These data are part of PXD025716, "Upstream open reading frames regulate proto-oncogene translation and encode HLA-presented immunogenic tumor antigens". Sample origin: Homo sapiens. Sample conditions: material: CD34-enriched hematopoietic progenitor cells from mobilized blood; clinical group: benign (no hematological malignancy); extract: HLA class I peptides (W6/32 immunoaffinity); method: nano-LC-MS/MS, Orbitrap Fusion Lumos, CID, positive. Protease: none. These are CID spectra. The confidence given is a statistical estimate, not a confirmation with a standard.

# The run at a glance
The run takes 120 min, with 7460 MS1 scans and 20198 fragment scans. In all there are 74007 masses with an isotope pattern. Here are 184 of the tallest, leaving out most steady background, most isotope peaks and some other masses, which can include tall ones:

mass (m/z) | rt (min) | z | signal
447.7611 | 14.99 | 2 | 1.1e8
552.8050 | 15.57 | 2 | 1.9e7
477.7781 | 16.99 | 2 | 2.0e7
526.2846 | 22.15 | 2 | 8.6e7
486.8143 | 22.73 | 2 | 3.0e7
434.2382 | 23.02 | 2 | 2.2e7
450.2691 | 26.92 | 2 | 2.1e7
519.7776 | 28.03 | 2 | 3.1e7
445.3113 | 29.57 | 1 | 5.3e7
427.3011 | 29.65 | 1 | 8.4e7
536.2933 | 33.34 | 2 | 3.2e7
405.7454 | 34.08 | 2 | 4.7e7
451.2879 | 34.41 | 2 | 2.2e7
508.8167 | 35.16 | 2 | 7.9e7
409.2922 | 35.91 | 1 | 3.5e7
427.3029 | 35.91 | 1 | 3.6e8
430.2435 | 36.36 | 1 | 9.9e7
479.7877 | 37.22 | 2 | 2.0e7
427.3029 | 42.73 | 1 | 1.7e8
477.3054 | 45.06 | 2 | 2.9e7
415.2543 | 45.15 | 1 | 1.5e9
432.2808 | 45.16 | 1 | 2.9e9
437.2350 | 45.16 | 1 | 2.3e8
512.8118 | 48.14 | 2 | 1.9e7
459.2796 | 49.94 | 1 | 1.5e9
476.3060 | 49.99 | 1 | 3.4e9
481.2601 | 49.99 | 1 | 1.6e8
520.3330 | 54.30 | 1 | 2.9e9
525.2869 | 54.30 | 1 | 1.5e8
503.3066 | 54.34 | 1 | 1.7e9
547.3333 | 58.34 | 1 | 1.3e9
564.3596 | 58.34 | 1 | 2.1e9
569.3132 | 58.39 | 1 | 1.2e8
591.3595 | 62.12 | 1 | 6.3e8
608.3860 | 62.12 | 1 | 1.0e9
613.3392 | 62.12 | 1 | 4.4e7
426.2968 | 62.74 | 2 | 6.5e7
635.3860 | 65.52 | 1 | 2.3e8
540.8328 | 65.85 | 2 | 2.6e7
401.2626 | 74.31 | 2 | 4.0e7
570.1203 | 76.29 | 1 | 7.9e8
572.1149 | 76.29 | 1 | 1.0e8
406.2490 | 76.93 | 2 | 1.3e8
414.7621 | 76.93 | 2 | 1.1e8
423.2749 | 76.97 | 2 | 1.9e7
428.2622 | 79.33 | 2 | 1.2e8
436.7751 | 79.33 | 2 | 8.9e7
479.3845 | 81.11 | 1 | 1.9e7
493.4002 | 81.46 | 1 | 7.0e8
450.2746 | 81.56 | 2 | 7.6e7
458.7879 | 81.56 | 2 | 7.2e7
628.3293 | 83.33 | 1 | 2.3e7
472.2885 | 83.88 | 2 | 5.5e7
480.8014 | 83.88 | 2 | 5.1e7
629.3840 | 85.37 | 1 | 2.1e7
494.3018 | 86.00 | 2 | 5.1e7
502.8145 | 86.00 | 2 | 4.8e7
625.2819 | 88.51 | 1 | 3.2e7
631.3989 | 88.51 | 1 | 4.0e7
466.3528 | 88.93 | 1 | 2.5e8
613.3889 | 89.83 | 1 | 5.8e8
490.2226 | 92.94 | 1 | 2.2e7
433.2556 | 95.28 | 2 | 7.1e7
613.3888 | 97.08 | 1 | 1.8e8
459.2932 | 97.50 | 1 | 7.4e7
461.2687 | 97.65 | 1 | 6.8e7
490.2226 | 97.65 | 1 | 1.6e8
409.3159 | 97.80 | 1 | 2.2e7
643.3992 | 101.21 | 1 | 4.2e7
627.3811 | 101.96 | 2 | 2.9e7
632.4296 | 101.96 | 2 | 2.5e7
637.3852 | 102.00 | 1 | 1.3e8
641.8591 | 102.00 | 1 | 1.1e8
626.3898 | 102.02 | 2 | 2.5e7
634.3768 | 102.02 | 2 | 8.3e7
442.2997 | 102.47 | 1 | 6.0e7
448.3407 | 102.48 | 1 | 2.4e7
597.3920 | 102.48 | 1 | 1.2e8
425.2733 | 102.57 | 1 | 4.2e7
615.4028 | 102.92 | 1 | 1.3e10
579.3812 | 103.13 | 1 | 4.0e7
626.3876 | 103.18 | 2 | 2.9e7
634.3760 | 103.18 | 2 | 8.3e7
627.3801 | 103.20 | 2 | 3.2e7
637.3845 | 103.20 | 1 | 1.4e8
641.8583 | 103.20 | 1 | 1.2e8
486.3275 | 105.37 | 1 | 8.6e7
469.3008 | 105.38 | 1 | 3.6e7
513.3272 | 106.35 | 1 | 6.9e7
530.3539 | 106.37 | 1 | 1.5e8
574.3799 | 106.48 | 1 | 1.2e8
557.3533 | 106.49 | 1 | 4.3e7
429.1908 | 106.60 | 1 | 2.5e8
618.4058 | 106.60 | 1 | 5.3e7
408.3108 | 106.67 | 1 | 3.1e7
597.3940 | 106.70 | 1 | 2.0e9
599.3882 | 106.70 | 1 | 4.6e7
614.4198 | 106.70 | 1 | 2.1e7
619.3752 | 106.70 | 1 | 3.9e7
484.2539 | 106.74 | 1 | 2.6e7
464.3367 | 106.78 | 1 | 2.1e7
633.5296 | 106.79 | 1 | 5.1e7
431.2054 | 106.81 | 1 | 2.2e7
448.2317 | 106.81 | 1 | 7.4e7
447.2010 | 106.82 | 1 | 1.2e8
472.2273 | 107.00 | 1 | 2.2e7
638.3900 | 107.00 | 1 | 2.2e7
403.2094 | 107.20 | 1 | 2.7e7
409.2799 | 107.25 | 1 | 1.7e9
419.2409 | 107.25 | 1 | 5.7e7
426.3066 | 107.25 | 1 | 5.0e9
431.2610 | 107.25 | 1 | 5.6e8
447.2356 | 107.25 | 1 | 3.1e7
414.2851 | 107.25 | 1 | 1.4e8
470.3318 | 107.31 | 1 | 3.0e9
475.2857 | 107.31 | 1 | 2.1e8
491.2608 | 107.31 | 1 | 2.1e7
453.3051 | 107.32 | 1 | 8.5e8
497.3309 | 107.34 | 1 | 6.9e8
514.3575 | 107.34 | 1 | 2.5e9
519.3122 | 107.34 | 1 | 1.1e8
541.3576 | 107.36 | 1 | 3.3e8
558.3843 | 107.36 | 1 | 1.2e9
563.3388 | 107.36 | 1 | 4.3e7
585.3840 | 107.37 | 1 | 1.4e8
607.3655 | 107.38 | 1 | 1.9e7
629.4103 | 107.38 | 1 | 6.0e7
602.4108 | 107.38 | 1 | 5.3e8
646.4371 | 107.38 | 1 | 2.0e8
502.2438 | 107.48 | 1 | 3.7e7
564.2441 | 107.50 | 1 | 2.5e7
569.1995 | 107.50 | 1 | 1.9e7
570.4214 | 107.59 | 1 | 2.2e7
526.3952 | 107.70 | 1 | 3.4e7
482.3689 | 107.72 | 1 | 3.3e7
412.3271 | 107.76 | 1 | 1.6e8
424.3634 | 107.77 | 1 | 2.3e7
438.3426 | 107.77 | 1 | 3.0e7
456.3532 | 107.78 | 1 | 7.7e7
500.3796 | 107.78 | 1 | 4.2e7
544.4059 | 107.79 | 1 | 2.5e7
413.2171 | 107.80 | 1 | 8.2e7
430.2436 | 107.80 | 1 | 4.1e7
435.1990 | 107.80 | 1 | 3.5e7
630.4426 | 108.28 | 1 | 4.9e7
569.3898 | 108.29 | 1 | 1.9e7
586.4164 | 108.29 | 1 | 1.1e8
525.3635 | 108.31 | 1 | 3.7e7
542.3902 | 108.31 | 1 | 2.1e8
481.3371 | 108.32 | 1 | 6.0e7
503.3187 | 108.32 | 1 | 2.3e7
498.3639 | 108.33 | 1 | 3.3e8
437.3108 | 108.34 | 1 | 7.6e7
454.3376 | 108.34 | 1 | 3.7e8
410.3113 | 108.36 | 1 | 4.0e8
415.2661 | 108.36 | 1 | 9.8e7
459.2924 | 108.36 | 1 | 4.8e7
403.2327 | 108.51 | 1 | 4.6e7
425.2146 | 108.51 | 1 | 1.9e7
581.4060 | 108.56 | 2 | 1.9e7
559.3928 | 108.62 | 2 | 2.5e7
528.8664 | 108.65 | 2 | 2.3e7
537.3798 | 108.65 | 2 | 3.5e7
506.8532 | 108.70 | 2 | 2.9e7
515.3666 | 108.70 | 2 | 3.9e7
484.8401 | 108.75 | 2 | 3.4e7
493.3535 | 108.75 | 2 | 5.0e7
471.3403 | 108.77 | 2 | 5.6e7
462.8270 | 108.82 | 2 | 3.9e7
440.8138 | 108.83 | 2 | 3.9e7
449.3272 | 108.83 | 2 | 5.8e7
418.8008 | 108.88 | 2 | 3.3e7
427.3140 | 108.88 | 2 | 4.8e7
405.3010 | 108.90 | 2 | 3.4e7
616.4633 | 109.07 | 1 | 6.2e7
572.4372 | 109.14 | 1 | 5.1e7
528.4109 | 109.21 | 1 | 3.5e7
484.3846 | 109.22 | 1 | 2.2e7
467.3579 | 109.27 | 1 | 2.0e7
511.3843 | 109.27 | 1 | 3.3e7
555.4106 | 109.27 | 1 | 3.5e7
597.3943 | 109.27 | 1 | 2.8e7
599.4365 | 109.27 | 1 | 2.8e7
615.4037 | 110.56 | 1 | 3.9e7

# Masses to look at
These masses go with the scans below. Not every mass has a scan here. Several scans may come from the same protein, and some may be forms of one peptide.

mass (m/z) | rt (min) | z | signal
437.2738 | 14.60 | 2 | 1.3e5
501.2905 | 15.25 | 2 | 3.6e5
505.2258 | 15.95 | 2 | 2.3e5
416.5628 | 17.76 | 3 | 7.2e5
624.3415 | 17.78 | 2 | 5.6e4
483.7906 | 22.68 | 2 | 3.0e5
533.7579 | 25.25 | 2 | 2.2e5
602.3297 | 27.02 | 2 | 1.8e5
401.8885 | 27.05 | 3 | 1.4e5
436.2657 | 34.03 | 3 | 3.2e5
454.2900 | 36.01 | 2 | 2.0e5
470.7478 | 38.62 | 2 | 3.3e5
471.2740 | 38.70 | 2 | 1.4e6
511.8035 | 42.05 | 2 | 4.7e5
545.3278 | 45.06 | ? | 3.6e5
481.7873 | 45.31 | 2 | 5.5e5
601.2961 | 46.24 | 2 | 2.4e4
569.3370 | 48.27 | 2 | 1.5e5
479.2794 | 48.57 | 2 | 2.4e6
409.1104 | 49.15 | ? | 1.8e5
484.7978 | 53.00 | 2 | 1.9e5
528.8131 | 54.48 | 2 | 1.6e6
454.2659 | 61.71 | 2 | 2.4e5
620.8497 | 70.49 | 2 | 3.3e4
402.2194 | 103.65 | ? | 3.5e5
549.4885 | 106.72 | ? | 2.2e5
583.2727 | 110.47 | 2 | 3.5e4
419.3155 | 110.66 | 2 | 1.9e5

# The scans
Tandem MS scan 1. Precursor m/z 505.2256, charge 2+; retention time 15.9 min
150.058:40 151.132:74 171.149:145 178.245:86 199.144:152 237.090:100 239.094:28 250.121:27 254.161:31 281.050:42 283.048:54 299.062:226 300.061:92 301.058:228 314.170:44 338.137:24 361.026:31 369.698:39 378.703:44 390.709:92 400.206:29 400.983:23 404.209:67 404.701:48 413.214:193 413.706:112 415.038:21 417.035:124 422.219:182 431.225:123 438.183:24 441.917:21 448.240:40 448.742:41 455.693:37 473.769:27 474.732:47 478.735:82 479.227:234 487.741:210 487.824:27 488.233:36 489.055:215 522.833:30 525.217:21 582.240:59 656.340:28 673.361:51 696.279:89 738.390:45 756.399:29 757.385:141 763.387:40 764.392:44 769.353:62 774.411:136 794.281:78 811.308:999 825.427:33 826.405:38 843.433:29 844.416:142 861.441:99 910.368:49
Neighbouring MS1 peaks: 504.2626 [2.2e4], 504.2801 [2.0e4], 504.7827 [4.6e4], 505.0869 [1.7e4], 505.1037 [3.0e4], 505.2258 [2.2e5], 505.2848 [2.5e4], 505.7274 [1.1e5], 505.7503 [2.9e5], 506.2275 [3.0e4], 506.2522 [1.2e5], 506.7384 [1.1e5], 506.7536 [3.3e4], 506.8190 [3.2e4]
Assignment: VVDNGSGMCK 99%
Source protein: Actin, cytoplasmic 1 (ACTB, P60709) (or a close relative)
Marked peaks:
* 171.149 = a2
* 199.144 = b2
* 250.121 = y2
* 314.170 = b3
* 438.183 = y4
* 455.693 = y9^2
* 525.217 = y5
* 582.240 = y6
* 696.279 = y7
* 794.281 = y8-NH3
* 811.308 = y8
* 910.368 = y9
Probably co-isolated: QIRSSTTSM (2+), giving y1 150.058, y2 237.090, y3 338.137, b6 673.361, y7 769.353, b7 774.411, b8 861.441

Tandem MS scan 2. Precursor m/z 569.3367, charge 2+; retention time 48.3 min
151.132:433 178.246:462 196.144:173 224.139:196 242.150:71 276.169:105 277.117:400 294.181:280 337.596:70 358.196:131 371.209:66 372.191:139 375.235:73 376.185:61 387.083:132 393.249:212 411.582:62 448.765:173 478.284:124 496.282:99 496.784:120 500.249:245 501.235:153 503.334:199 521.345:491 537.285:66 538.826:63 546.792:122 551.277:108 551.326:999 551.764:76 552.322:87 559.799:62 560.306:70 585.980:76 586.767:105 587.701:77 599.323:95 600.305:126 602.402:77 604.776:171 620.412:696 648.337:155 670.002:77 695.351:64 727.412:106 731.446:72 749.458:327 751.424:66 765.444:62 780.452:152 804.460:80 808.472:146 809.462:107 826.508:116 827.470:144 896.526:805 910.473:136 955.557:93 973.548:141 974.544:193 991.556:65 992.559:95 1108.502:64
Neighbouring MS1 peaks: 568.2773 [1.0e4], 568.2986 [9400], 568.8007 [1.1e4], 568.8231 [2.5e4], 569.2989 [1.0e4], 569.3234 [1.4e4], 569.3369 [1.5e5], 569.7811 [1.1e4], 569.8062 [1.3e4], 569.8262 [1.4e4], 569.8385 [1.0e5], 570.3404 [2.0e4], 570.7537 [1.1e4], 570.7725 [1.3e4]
Assignment: QLFEVKVFK 99%
Source protein: Ribonuclease H2 subunit B (RNASEH2B, Q5TBB1)
Marked peaks:
* 224.139 = b2-H2O
* 242.150 = b2
* 276.169 = y2-H2O
* 277.117 = int(FE)
* 294.181 = y2
* 371.209 = b3-H2O
* 372.191 = b3-NH3
* 375.235 = y6^2
* 376.185 = int(FEV)
* 393.249 = y3
* 448.765 = y7^2
* 496.282 = b8^2
* 496.784 = b8^2 isotope
* 500.249 = b4-H2O
* 501.235 = b4-NH3
* 503.334 = y4-H2O
* 521.345 = y4
* 599.323 = b5-H2O
* 600.305 = b5-NH3
* 620.412 = y5
* 727.412 = b6-H2O
* 731.446 = y6-H2O
* 749.458 = y6
* 827.470 = b7-NH3
* 896.526 = y7
* 973.548 = b8-H2O
* 974.544 = b8-NH3
* 991.556 = b8

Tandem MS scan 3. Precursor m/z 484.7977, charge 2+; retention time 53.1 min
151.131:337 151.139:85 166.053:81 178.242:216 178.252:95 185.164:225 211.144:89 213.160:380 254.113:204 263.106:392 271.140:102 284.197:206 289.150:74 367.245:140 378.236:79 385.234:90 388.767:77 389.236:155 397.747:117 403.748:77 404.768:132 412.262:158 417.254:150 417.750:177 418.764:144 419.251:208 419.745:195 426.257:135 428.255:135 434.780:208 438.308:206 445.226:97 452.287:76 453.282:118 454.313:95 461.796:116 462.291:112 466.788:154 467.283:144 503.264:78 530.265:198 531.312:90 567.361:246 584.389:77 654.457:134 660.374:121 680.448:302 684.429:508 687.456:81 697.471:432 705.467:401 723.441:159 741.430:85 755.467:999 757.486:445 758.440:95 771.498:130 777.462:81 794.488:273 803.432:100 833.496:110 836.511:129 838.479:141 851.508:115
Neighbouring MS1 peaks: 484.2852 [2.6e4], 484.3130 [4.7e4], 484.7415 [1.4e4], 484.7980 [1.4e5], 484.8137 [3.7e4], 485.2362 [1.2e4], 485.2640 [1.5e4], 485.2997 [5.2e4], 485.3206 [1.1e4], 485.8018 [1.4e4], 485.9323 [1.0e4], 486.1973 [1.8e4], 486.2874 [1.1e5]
Assignment: LPRLSLNGV 99%
Source protein: Serine/threonine-protein kinase MARK1 (MARK1, Q9P0L2) (or a close relative)
Marked peaks:
* 211.144 = b2
* 271.140 = y3-H2O
* 289.150 = y3
* 367.245 = b3
* 389.236 = b7-NH3^2
* 397.747 = b7^2
* 417.254 = b8-H2O^2
* 419.251 = y8-H2O^2
* 419.745 = y8-NH3^2
* 426.257 = b8^2
* 428.255 = y8^2
* 567.361 = b5
* 680.448 = b6
* 741.430 = y7-NH3
* 777.462 = b7-NH3
* 794.488 = b7
* 833.496 = b8-H2O
* 838.479 = y8-NH3
* 851.508 = b8

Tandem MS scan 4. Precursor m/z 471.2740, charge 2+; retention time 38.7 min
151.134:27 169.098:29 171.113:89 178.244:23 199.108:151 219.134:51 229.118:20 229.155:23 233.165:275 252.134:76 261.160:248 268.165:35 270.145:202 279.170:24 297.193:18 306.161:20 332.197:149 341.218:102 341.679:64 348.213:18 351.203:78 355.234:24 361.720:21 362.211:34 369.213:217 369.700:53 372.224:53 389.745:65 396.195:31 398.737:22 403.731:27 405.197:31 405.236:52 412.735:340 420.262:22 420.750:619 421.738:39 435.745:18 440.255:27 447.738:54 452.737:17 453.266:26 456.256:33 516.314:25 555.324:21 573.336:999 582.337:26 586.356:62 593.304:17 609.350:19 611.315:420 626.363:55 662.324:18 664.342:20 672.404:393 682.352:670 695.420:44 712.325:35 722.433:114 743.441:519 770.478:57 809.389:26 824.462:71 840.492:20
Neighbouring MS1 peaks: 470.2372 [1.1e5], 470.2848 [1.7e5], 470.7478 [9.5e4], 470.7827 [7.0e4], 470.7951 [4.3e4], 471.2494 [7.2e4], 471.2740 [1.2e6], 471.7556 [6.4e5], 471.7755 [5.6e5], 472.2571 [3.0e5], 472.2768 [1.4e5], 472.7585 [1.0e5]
Assignment: TPAVGRLEV 99%
Source protein: Borealin (CDCA8, Q53HL2)
Marked peaks:
* 169.098 = int(PA)
* 171.113 = a2
* 199.108 = b2
* 229.118 = y2-H2O
* 252.134 = b3-H2O
* 268.165 = int(PAV)
* 270.145 = b3
* 341.218 = a4
* 348.213 = b7^2
* 351.203 = b4-H2O
* 369.213 = b4
* 372.224 = y7^2
* 403.731 = b8-H2O^2
* 412.735 = b8^2
* 420.750 = y8^2
* 456.256 = int(GRLE)
* 516.314 = y4
* 555.324 = y5-H2O
* 573.336 = y5
* 582.337 = b6
* 672.404 = y6
* 695.420 = b7
* 743.441 = y7
* 824.462 = b8
* 840.492 = y8

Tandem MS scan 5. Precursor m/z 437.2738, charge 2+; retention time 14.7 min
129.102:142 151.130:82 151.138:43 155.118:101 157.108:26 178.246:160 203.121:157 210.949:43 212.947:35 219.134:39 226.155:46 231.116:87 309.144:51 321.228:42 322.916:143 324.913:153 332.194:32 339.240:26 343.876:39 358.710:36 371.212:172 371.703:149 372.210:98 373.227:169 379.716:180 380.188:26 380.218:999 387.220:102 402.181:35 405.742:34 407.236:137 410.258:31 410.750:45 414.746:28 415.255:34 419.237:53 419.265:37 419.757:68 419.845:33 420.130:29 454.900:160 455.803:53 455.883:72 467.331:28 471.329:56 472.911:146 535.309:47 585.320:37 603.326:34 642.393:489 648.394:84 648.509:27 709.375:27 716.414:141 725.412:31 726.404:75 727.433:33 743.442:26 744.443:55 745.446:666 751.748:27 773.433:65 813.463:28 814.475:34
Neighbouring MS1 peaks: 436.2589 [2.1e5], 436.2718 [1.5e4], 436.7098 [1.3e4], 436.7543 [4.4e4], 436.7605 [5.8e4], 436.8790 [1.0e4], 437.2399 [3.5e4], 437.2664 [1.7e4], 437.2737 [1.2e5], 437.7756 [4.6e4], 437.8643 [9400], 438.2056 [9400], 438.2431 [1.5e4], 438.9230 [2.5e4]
Assignment: KPLKSTSL 99%
Source protein: Retinoblastoma-associated protein (RB1, P06400)
Marked peaks:
* 219.134 = y2
* 226.155 = b2
* 321.228 = b3-H2O
* 339.240 = b3
* 373.227 = y7^2
* 467.331 = b4
* 535.309 = y5
* 648.394 = y6
* 725.412 = b7-NH3
* 727.433 = y7-H2O
* 745.446 = y7

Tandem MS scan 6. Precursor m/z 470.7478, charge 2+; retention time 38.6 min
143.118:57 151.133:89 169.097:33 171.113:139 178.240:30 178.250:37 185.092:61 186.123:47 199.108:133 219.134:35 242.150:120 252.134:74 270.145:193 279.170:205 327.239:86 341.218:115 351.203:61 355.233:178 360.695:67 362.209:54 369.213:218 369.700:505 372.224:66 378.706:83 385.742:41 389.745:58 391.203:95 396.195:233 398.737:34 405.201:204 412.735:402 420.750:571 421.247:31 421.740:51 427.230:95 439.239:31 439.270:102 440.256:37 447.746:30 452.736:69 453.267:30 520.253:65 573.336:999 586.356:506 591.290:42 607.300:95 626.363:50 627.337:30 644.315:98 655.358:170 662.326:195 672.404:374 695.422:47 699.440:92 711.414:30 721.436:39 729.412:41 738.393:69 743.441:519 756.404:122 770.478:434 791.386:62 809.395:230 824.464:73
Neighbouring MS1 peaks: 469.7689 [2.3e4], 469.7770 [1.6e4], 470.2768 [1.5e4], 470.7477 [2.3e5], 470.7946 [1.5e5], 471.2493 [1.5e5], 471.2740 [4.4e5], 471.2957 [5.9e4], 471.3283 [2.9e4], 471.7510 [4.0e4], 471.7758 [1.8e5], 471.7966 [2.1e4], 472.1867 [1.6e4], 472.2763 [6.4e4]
Assignment: SPTPHAAFL 99%
Source protein: Protein YIF1B (YIF1B, Q5BJH7)
Marked peaks:
* 185.092 = b2
* 279.170 = y2
* 369.700 = y7-H2O^2
* 378.706 = y7^2
* 396.195 = b8-H2O^2
* 405.201 = b8^2
* 421.247 = y4
* 427.230 = y8^2
* 520.253 = b5
* 591.290 = b6
* 644.315 = b7-H2O
* 655.358 = y6
* 662.326 = b7
* 738.393 = y7-H2O
* 756.404 = y7
* 791.386 = b8-H2O
* 809.395 = b8
Probably co-isolated: TPAVGRLEV (2+), giving b2 199.108, b3 270.145, b4 369.213, y5 573.336, y6 672.404, b7 695.422, y7 743.441, b8 824.464

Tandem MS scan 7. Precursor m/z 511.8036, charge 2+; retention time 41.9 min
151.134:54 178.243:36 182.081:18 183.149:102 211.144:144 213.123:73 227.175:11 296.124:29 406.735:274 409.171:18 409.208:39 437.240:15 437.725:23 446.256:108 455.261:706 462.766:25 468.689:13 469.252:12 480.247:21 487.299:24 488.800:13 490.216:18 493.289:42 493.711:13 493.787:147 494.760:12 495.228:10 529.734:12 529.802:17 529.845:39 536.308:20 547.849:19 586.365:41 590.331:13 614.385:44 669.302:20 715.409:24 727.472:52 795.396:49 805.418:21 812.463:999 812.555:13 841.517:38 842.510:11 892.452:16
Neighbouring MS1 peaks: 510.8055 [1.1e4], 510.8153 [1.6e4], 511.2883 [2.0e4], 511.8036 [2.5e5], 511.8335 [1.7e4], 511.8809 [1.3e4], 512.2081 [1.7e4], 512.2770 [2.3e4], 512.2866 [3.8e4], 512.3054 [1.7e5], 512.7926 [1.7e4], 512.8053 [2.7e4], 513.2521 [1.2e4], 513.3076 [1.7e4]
Assignment: LPPEVRAQL 99%
Source protein: Disco-interacting protein 2 homolog B (DIP2B, Q9P265)
Marked peaks:
* 183.149 = a2
* 211.144 = b2
* 406.735 = y7^2
* 437.240 = b4
* 446.256 = b8^2
* 455.261 = y8^2
* 487.299 = y4
* 536.308 = b5
* 586.365 = y5
* 715.409 = y6
* 812.463 = y7

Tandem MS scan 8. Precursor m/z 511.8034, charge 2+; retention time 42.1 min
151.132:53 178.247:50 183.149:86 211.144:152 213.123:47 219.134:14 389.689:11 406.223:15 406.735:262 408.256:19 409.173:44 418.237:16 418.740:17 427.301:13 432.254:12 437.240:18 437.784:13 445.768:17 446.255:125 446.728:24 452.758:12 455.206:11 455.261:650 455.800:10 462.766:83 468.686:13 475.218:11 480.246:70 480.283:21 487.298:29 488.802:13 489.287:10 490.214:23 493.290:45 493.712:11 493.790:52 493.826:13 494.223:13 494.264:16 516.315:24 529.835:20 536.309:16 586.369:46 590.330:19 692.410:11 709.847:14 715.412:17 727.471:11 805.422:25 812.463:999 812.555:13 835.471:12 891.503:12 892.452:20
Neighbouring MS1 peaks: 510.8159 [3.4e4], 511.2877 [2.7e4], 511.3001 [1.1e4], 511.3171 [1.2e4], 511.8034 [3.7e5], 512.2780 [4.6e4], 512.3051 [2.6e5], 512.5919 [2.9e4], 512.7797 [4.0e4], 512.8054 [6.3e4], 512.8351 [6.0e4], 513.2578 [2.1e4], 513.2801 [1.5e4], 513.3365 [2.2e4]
Same precursor as scan 7 and at about the same time. Shared peaks include scan 7's b5, b8^2, y4, y5, y6, y7, y7^2 and y8^2.
Assignment: LPPEVRAQL 99%
Source protein: Disco-interacting protein 2 homolog B (DIP2B, Q9P265)
Marked peaks:
* 183.149 = a2
* 211.144 = b2
* 406.735 = y7^2
* 437.240 = b4
* 446.255 = b8^2
* 455.261 = y8^2
* 487.298 = y4
* 536.309 = b5
* 586.369 = y5
* 692.410 = b6
* 715.412 = y6
* 812.463 = y7
* 891.503 = b8

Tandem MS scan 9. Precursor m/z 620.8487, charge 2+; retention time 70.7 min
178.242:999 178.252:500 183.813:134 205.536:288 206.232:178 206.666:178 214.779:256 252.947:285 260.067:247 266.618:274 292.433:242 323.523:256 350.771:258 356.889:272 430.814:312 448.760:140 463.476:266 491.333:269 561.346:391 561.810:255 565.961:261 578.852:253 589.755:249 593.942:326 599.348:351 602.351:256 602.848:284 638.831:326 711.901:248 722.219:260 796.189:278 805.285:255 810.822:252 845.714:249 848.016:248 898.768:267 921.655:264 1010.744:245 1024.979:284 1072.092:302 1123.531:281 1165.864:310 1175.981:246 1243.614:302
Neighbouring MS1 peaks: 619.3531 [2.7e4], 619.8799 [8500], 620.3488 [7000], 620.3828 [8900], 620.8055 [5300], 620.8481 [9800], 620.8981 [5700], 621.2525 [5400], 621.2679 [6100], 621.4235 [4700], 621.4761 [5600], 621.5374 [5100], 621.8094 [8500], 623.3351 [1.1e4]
Assignment: unknown

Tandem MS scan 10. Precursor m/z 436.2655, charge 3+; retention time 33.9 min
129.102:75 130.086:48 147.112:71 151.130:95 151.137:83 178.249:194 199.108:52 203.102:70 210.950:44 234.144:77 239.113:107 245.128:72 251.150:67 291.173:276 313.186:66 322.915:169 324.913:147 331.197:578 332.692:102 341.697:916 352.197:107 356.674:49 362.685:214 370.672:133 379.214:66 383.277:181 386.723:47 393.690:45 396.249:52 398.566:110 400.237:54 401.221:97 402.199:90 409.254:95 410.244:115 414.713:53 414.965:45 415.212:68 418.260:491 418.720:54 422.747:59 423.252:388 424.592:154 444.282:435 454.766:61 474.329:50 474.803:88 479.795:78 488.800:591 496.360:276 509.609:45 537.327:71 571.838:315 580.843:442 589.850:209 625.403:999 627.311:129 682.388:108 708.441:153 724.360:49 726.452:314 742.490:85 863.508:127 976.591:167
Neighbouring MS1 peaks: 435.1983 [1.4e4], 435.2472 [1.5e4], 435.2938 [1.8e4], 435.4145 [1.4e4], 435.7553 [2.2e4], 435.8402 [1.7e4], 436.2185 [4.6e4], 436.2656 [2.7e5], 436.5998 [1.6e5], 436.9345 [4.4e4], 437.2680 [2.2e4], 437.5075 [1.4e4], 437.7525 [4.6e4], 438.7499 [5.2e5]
Assignment: RLLLETHLPSK 99%
Source protein: Nucleolar protein 56 (NOP56, O00567)
Marked peaks:
* 129.102 = y1-H2O
* 130.086 = y1-NH3
* 147.112 = y1
* 234.144 = y2
* 239.113 = int(TH)
* 251.150 = int(HL)
* 291.173 = y5^2
* 313.186 = y3-H2O
* 331.197 = y3
* 332.692 = y6-H2O^2
* 341.697 = y6^2
* 352.197 = int(THL)
* 383.277 = b3
* 423.252 = b7-H2O^2
* 444.282 = y4
* 479.795 = b8-H2O^2
* 488.800 = b8^2
* 496.360 = b4
* 537.327 = b9^2
* 571.838 = b10-H2O^2
* 580.843 = b10^2
* 625.403 = b5
* 682.388 = y6
* 708.441 = b6-H2O
* 726.452 = b6
* 863.508 = b7
* 976.591 = b8

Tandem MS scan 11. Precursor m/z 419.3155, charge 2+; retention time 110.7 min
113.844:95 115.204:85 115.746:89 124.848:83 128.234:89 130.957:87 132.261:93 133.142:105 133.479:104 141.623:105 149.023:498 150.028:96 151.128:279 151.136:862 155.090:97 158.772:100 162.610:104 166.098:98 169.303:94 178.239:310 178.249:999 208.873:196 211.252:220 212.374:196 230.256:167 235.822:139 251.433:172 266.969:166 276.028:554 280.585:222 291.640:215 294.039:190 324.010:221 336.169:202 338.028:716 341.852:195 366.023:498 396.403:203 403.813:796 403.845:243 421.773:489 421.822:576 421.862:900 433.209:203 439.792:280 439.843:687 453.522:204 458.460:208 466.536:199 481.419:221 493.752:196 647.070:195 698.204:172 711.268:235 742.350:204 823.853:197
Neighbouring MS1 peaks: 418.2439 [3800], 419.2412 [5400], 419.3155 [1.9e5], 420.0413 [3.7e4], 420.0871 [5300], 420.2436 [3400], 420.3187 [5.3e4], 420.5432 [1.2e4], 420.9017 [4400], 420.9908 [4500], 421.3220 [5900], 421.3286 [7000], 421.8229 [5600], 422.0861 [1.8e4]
Assignment: no reliable match

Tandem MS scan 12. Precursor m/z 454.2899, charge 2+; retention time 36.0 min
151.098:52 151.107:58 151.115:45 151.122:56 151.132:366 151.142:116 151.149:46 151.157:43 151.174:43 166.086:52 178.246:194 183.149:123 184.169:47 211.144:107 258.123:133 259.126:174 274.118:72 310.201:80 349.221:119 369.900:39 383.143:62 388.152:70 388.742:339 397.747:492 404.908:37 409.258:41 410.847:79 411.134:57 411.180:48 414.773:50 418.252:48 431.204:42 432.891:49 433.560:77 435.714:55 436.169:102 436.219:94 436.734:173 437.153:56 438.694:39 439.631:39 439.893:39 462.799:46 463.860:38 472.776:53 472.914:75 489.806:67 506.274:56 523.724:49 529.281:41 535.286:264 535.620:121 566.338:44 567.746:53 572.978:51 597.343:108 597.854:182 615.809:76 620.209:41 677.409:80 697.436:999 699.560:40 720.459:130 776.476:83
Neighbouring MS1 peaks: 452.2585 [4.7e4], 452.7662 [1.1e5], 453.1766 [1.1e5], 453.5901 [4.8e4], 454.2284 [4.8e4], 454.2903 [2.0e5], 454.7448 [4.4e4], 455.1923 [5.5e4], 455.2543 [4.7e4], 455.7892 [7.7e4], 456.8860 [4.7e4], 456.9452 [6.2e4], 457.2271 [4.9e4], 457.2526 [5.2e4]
Assignment: LPPARAAVL 75% / anything else 25%
Source protein: Integrator complex subunit 5 (INTS5, Q6P9B9), if the peptide is right
Marked peaks:
* 183.149 = a2
* 211.144 = b2
* 349.221 = y7^2
* 388.742 = b8^2
* 397.747 = y8^2
* 566.338 = int(PARAAV)
* 677.409 = b7
* 697.436 = y7
* 776.476 = b8

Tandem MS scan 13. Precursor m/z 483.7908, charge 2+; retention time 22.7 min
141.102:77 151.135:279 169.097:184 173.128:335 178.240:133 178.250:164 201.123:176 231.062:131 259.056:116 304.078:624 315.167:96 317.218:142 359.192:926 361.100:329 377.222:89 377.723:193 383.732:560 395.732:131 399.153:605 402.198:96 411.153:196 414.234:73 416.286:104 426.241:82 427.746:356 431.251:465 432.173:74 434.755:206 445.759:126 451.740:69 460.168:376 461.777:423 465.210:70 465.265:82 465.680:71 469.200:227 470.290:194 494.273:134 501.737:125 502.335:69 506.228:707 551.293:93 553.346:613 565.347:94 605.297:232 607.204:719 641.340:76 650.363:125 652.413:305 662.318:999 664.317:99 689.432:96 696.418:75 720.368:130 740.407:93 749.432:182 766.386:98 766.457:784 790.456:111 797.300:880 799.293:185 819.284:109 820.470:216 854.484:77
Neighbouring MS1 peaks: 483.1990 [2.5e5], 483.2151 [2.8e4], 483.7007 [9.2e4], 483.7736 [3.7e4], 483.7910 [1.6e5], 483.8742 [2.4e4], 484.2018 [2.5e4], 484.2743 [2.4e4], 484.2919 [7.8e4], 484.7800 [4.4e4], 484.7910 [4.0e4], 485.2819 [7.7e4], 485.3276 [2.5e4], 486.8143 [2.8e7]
Assignment: SLNVHVVAK 99%
Source protein: tRNA (cytosine(38)-C(5))-methyltransferase (TRDMT1, O14717)
Marked peaks:
* 173.128 = a2
* 201.123 = b2
* 315.167 = b3
* 317.218 = y3
* 383.732 = y7^2
* 414.234 = b4
* 416.286 = y4
* 551.293 = b5
* 553.346 = y5
* 650.363 = b6
* 652.413 = y6
* 749.432 = b7
* 766.457 = y7
* 820.470 = b8

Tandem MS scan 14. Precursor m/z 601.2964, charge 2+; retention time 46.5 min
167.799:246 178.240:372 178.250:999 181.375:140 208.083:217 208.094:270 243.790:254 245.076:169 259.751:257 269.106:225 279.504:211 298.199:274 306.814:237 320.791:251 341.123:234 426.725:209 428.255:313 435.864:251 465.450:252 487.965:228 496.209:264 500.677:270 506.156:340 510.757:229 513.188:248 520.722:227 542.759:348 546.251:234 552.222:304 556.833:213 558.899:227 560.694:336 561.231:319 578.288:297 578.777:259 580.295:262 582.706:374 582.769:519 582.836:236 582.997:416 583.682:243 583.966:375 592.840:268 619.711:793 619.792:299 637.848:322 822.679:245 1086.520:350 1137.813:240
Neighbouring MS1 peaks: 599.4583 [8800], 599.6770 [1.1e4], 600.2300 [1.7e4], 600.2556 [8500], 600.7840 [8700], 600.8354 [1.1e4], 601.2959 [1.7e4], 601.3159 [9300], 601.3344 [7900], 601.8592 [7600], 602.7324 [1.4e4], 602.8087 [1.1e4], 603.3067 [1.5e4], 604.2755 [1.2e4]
Assignment: no reliable match

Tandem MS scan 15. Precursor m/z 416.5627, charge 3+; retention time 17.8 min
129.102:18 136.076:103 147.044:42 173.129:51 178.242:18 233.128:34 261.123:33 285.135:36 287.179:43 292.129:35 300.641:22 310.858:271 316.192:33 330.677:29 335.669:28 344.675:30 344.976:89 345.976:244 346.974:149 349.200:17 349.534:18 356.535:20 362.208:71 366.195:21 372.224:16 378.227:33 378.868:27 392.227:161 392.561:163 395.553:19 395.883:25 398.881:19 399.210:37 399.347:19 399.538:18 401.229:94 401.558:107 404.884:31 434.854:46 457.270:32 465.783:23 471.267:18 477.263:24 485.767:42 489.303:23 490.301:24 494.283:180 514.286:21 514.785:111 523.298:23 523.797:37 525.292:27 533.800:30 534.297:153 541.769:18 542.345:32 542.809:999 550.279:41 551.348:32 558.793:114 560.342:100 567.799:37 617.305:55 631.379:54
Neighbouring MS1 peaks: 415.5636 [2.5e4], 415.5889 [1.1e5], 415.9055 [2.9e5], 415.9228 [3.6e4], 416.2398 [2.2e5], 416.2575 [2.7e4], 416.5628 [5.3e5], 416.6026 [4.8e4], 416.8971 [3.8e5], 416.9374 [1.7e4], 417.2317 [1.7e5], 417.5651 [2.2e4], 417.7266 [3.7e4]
Assignment: YPNNKAAKTQL 99%
Source protein: Peptidyl-prolyl cis-trans isomerase FKBP4 (FKBP4, Q02790)
Marked peaks:
* 136.076 = imm(Y)
* 233.128 = a2
* 261.123 = b2
* 300.641 = b5-NH3^2
* 316.192 = y6^2
* 335.669 = b6-H2O^2
* 344.675 = b6^2
* 362.208 = y10^3
* 372.224 = int(AAKT)
* 489.303 = y4
* 494.283 = y9^2
* 533.800 = y10-H2O^2
* 534.297 = y10-NH3^2
* 542.809 = y10^2
* 550.279 = b10-NH3^2
* 558.793 = b10^2
* 560.342 = y5
* 617.305 = b5
* 631.379 = y6

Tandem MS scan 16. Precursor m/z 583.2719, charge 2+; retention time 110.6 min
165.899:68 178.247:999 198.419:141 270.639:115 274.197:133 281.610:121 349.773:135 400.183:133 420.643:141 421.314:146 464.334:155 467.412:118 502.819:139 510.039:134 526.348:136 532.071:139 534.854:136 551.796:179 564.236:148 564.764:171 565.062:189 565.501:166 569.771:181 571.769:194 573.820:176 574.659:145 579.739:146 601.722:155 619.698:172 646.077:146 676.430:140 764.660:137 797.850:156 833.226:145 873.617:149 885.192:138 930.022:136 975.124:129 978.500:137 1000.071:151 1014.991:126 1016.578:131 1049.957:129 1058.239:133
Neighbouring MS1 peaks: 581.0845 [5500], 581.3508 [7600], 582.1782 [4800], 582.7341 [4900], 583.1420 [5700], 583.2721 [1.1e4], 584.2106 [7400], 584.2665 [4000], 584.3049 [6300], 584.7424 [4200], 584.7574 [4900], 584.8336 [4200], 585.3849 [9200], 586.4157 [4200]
Assignment: no reliable match

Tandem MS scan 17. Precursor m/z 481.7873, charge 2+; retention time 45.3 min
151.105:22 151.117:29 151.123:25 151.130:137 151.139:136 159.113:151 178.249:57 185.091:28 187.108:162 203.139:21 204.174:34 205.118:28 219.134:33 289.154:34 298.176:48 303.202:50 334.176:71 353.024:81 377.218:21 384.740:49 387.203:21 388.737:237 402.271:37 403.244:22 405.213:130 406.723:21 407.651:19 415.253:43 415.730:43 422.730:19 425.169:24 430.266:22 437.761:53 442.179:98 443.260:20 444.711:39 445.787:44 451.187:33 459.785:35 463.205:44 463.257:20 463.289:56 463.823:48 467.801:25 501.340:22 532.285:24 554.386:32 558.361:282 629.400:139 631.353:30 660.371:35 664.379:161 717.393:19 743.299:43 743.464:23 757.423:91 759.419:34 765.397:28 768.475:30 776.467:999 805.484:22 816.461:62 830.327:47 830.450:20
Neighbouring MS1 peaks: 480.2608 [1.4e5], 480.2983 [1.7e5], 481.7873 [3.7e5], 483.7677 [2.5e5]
Assignment: SVFAGVVGVK 99%
Source protein: Guanylate cyclase soluble subunit alpha-1 (GUCY1A1, Q02108)
Marked peaks:
* 159.113 = a2
* 187.108 = b2
* 303.202 = y3
* 334.176 = b3
* 377.218 = a4
* 387.203 = b4-H2O
* 388.737 = y8^2
* 402.271 = y4
* 405.213 = b4
* 501.340 = y5
* 558.361 = y6
* 629.400 = y7
* 660.371 = b7
* 717.393 = b8
* 776.467 = y8
* 816.461 = b9

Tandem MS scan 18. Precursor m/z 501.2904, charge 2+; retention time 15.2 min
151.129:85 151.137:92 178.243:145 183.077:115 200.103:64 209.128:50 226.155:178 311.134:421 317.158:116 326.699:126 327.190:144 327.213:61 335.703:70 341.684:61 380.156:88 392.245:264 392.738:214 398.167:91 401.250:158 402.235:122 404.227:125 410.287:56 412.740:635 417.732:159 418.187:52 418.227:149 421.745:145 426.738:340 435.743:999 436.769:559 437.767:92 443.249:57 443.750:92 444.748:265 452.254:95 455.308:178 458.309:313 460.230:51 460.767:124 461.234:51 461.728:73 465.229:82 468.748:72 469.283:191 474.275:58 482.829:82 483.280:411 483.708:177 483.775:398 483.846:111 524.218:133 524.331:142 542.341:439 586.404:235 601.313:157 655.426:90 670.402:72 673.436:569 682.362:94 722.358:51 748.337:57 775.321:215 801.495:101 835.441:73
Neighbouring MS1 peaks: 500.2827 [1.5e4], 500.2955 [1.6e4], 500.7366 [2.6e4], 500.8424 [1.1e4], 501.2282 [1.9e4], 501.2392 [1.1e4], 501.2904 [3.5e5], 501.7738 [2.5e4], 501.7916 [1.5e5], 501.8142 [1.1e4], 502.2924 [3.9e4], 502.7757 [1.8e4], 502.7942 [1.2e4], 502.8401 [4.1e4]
Assignment: EAQSKRGIL 99%
Source protein: Actin, cytoplasmic 1 (ACTB, P60709) (or a close relative)
Marked peaks:
* 183.077 = b2-H2O
* 200.103 = int(AQ)
* 311.134 = b3-H2O
* 327.213 = int(RGI)
* 341.684 = b6-H2O^2
* 392.245 = y7-H2O^2
* 392.738 = y7-NH3^2
* 398.167 = b4-H2O
* 401.250 = y7^2
* 426.738 = b8-H2O^2
* 435.743 = b8^2
* 436.769 = y8^2
* 455.308 = int(KRGI)
* 458.309 = y4
* 586.404 = y5
* 655.426 = y6-H2O
* 673.436 = y6
* 682.362 = b6-H2O
* 801.495 = y7

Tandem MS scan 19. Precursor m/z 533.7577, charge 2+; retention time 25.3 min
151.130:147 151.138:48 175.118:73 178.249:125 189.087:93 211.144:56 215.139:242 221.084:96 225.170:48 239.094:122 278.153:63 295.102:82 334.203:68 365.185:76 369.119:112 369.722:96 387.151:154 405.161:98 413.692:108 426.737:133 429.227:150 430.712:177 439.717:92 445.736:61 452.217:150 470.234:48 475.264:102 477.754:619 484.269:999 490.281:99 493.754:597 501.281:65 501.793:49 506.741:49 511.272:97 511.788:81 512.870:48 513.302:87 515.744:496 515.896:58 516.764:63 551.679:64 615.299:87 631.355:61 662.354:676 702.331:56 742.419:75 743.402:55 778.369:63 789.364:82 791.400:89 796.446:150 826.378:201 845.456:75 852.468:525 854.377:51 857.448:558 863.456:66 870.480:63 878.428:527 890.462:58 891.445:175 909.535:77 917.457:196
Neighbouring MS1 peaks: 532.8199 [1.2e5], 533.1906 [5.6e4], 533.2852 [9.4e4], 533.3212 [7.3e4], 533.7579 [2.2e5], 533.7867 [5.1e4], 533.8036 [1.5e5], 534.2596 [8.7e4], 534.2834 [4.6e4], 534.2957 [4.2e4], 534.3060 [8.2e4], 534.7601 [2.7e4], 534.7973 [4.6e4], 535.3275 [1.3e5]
Assignment: STSEPLSSKM 99%
Source protein: Leukosialin (SPN, P16150)
Marked peaks:
* 189.087 = b2
* 278.153 = y2
* 365.185 = y3
* 387.151 = b4-H2O
* 405.161 = b4
* 430.712 = y8-H2O^2
* 439.717 = y8^2
* 452.217 = y4
* 513.302 = int(PLSSK)
* 615.299 = b6
* 662.354 = y6
* 702.331 = b7
* 789.364 = b8
* 791.400 = y7
* 878.428 = y8
* 917.457 = b9

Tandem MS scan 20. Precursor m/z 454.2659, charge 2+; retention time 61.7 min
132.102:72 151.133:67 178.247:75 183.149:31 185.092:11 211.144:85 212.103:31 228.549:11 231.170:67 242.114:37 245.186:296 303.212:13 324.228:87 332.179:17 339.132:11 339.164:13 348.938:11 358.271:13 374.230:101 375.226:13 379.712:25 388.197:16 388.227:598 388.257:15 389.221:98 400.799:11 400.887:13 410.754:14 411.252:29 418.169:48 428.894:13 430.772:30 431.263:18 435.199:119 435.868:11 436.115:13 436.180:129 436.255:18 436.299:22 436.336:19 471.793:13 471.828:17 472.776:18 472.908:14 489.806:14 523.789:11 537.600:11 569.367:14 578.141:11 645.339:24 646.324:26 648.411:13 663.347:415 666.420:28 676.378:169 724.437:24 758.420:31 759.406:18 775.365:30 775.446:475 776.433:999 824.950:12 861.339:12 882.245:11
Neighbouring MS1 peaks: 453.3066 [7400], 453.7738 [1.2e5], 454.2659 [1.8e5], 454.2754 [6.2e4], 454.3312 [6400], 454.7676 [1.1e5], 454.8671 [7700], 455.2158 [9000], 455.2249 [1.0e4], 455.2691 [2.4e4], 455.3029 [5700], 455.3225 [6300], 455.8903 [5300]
Assignment: GPSPNPLIL 99%
Source protein: Mediator of RNA polymerase II transcription subunit 24 (MED24, O75448)
Marked peaks:
* 132.102 = y1
* 183.149 = int(PL-CO)
* 185.092 = int(PS)
* 211.144 = int(PL)
* 212.103 = int(PN)
* 242.114 = b3
* 245.186 = y2
* 324.228 = int(PLI)
* 339.164 = b4
* 358.271 = y3
* 435.199 = b5-H2O
* 436.180 = b5-NH3
* 569.367 = y5
* 645.339 = b7-H2O
* 646.324 = b7-NH3
* 663.347 = b7
* 666.420 = y6
* 758.420 = b8-H2O
* 759.406 = b8-NH3
* 776.433 = b8

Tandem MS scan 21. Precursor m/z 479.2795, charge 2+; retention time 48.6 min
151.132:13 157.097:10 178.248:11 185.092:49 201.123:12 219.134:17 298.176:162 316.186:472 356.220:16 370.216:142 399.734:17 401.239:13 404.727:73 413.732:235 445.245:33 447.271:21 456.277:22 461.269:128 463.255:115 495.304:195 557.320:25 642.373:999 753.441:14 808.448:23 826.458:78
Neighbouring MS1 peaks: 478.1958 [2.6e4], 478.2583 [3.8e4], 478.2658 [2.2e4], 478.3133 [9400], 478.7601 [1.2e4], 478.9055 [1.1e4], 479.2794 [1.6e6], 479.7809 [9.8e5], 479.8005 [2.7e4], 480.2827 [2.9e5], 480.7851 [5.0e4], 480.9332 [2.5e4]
Assignment: APRAVFPSI 99%
Source protein: Actin, cytoplasmic 1 (ACTB, P60709) (or a close relative)
Marked peaks:
* 157.097 = int(PS-CO)
* 185.092 = int(PS)
* 201.123 = y2-H2O
* 219.134 = y2
* 298.176 = y3-H2O
* 316.186 = y3
* 370.216 = b7^2
* 404.727 = b8-H2O^2
* 413.732 = b8^2
* 445.245 = y4-H2O
* 463.255 = y4
* 495.304 = b5
* 642.373 = b6
* 808.448 = b8-H2O
* 826.458 = b8

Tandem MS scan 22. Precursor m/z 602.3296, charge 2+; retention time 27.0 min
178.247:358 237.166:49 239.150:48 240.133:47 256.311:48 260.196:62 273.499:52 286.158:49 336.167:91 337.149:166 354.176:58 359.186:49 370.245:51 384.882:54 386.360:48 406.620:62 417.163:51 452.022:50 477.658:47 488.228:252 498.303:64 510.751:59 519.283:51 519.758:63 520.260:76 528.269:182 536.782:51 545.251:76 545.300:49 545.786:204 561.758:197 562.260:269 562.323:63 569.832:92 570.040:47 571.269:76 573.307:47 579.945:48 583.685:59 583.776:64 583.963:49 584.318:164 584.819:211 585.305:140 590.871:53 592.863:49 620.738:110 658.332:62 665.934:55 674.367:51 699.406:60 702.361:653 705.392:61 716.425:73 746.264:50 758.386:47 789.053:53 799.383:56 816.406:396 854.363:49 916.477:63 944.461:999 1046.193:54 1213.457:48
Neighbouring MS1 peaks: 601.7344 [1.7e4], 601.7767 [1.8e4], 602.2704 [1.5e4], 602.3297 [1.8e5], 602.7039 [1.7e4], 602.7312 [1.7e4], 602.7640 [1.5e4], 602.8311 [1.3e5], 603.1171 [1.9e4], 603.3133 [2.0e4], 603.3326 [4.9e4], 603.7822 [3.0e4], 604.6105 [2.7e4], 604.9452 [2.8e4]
Assignment: RMAETLNQKL 99%
Source protein: Cadherin-like protein 26 (CDH26, Q8IXH8)
Marked peaks:
* 260.196 = y2
* 359.186 = b3
* 370.245 = y3-H2O
* 488.228 = b4
* 528.269 = b9-NH3^2
* 536.782 = b9^2
* 571.269 = b5-H2O
* 674.367 = a6
* 699.406 = y6-NH3
* 702.361 = b6
* 716.425 = y6
* 799.383 = b7-NH3
* 816.406 = b7
* 944.461 = b8

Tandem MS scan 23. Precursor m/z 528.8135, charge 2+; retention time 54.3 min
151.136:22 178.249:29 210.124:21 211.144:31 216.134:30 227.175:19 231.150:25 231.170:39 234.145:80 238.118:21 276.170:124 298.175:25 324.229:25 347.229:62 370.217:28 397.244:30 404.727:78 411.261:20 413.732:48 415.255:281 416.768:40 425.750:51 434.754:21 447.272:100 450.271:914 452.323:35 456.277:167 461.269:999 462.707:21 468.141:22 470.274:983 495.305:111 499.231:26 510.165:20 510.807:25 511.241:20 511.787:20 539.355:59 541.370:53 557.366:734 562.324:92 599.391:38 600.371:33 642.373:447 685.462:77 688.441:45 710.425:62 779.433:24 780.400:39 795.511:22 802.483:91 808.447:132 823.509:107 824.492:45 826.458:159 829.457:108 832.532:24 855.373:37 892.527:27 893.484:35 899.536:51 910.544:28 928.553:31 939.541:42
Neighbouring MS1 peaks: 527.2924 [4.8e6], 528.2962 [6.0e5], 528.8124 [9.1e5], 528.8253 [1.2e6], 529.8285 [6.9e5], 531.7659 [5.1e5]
Relative to scan 21, this peptide measures about 99.07 Da heavier. The peaks in common include scan 21's b5, b6, b7^2, b8 and b8^2. Moved by the same mass: scan 21's y3 to 415.255 (y4 here), y4 to 562.324 (y5 here).
Assignment: APRAVFPSIV 99%
Source protein: Actin, cytoplasmic 1 (ACTB, P60709) (or a close relative)
Marked peaks:
* 231.170 = y2
* 298.175 = int(PSI)
* 370.217 = b7^2
* 397.244 = y4-H2O
* 404.727 = b8-H2O^2
* 413.732 = b8^2
* 415.255 = y4
* 461.269 = b9-H2O^2
* 470.274 = b9^2
* 495.305 = b5
* 562.324 = y5
* 642.373 = b6
* 808.447 = b8-H2O
* 826.458 = b8
* 939.541 = b9

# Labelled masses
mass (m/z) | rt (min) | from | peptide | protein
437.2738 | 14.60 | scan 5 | KPLKSTSL | RB1
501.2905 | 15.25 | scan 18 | EAQSKRGIL | ACTB (or a close relative)
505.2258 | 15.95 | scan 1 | VVDNGSGMCK | ACTB (or a close relative)
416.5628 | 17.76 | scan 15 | YPNNKAAKTQL | FKBP4
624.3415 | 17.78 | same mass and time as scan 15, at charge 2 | YPNNKAAKTQL | FKBP4
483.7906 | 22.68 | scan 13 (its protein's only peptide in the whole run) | SLNVHVVAK | TRDMT1 (rests on one peptide)
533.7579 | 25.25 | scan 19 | STSEPLSSKM | SPN
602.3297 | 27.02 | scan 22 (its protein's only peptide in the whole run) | RMAETLNQKL | CDH26 (rests on one peptide)
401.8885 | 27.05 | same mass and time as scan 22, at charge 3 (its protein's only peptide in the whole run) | RMAETLNQKL | CDH26 (rests on one peptide)
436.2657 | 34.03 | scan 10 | RLLLETHLPSK | NOP56
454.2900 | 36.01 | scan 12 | LPPARAAVL (uncertain) | INTS5, if the peptide is right
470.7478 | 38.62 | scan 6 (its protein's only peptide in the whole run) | SPTPHAAFL | YIF1B (rests on one peptide)
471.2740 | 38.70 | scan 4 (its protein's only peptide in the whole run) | TPAVGRLEV | CDCA8 (rests on one peptide)
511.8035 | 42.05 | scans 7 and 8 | LPPEVRAQL | DIP2B
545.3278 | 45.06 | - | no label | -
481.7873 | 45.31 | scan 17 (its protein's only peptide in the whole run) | SVFAGVVGVK | GUCY1A1 (rests on one peptide)
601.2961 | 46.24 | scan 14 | no label | -
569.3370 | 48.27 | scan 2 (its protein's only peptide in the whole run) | QLFEVKVFK | RNASEH2B (rests on one peptide)
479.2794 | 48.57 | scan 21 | APRAVFPSI | ACTB (or a close relative)
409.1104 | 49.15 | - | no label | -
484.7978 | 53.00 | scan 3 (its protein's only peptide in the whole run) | LPRLSLNGV | MARK1 (or a close relative) (rests on one peptide)
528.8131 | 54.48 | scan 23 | APRAVFPSIV | ACTB (or a close relative)
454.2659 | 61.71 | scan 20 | GPSPNPLIL | MED24
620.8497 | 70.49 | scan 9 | no label | -
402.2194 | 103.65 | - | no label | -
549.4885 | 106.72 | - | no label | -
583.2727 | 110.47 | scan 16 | no label | -
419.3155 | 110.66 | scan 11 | no label | -

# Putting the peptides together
- Scans 1, 18, 21 and 23: 4 peptides of Actin, cytoplasmic 1 (ACTB, P60709). These scans cover residues 9-18, 26-35 and 57-65 of its 375 residues. Each could also come from a close relative.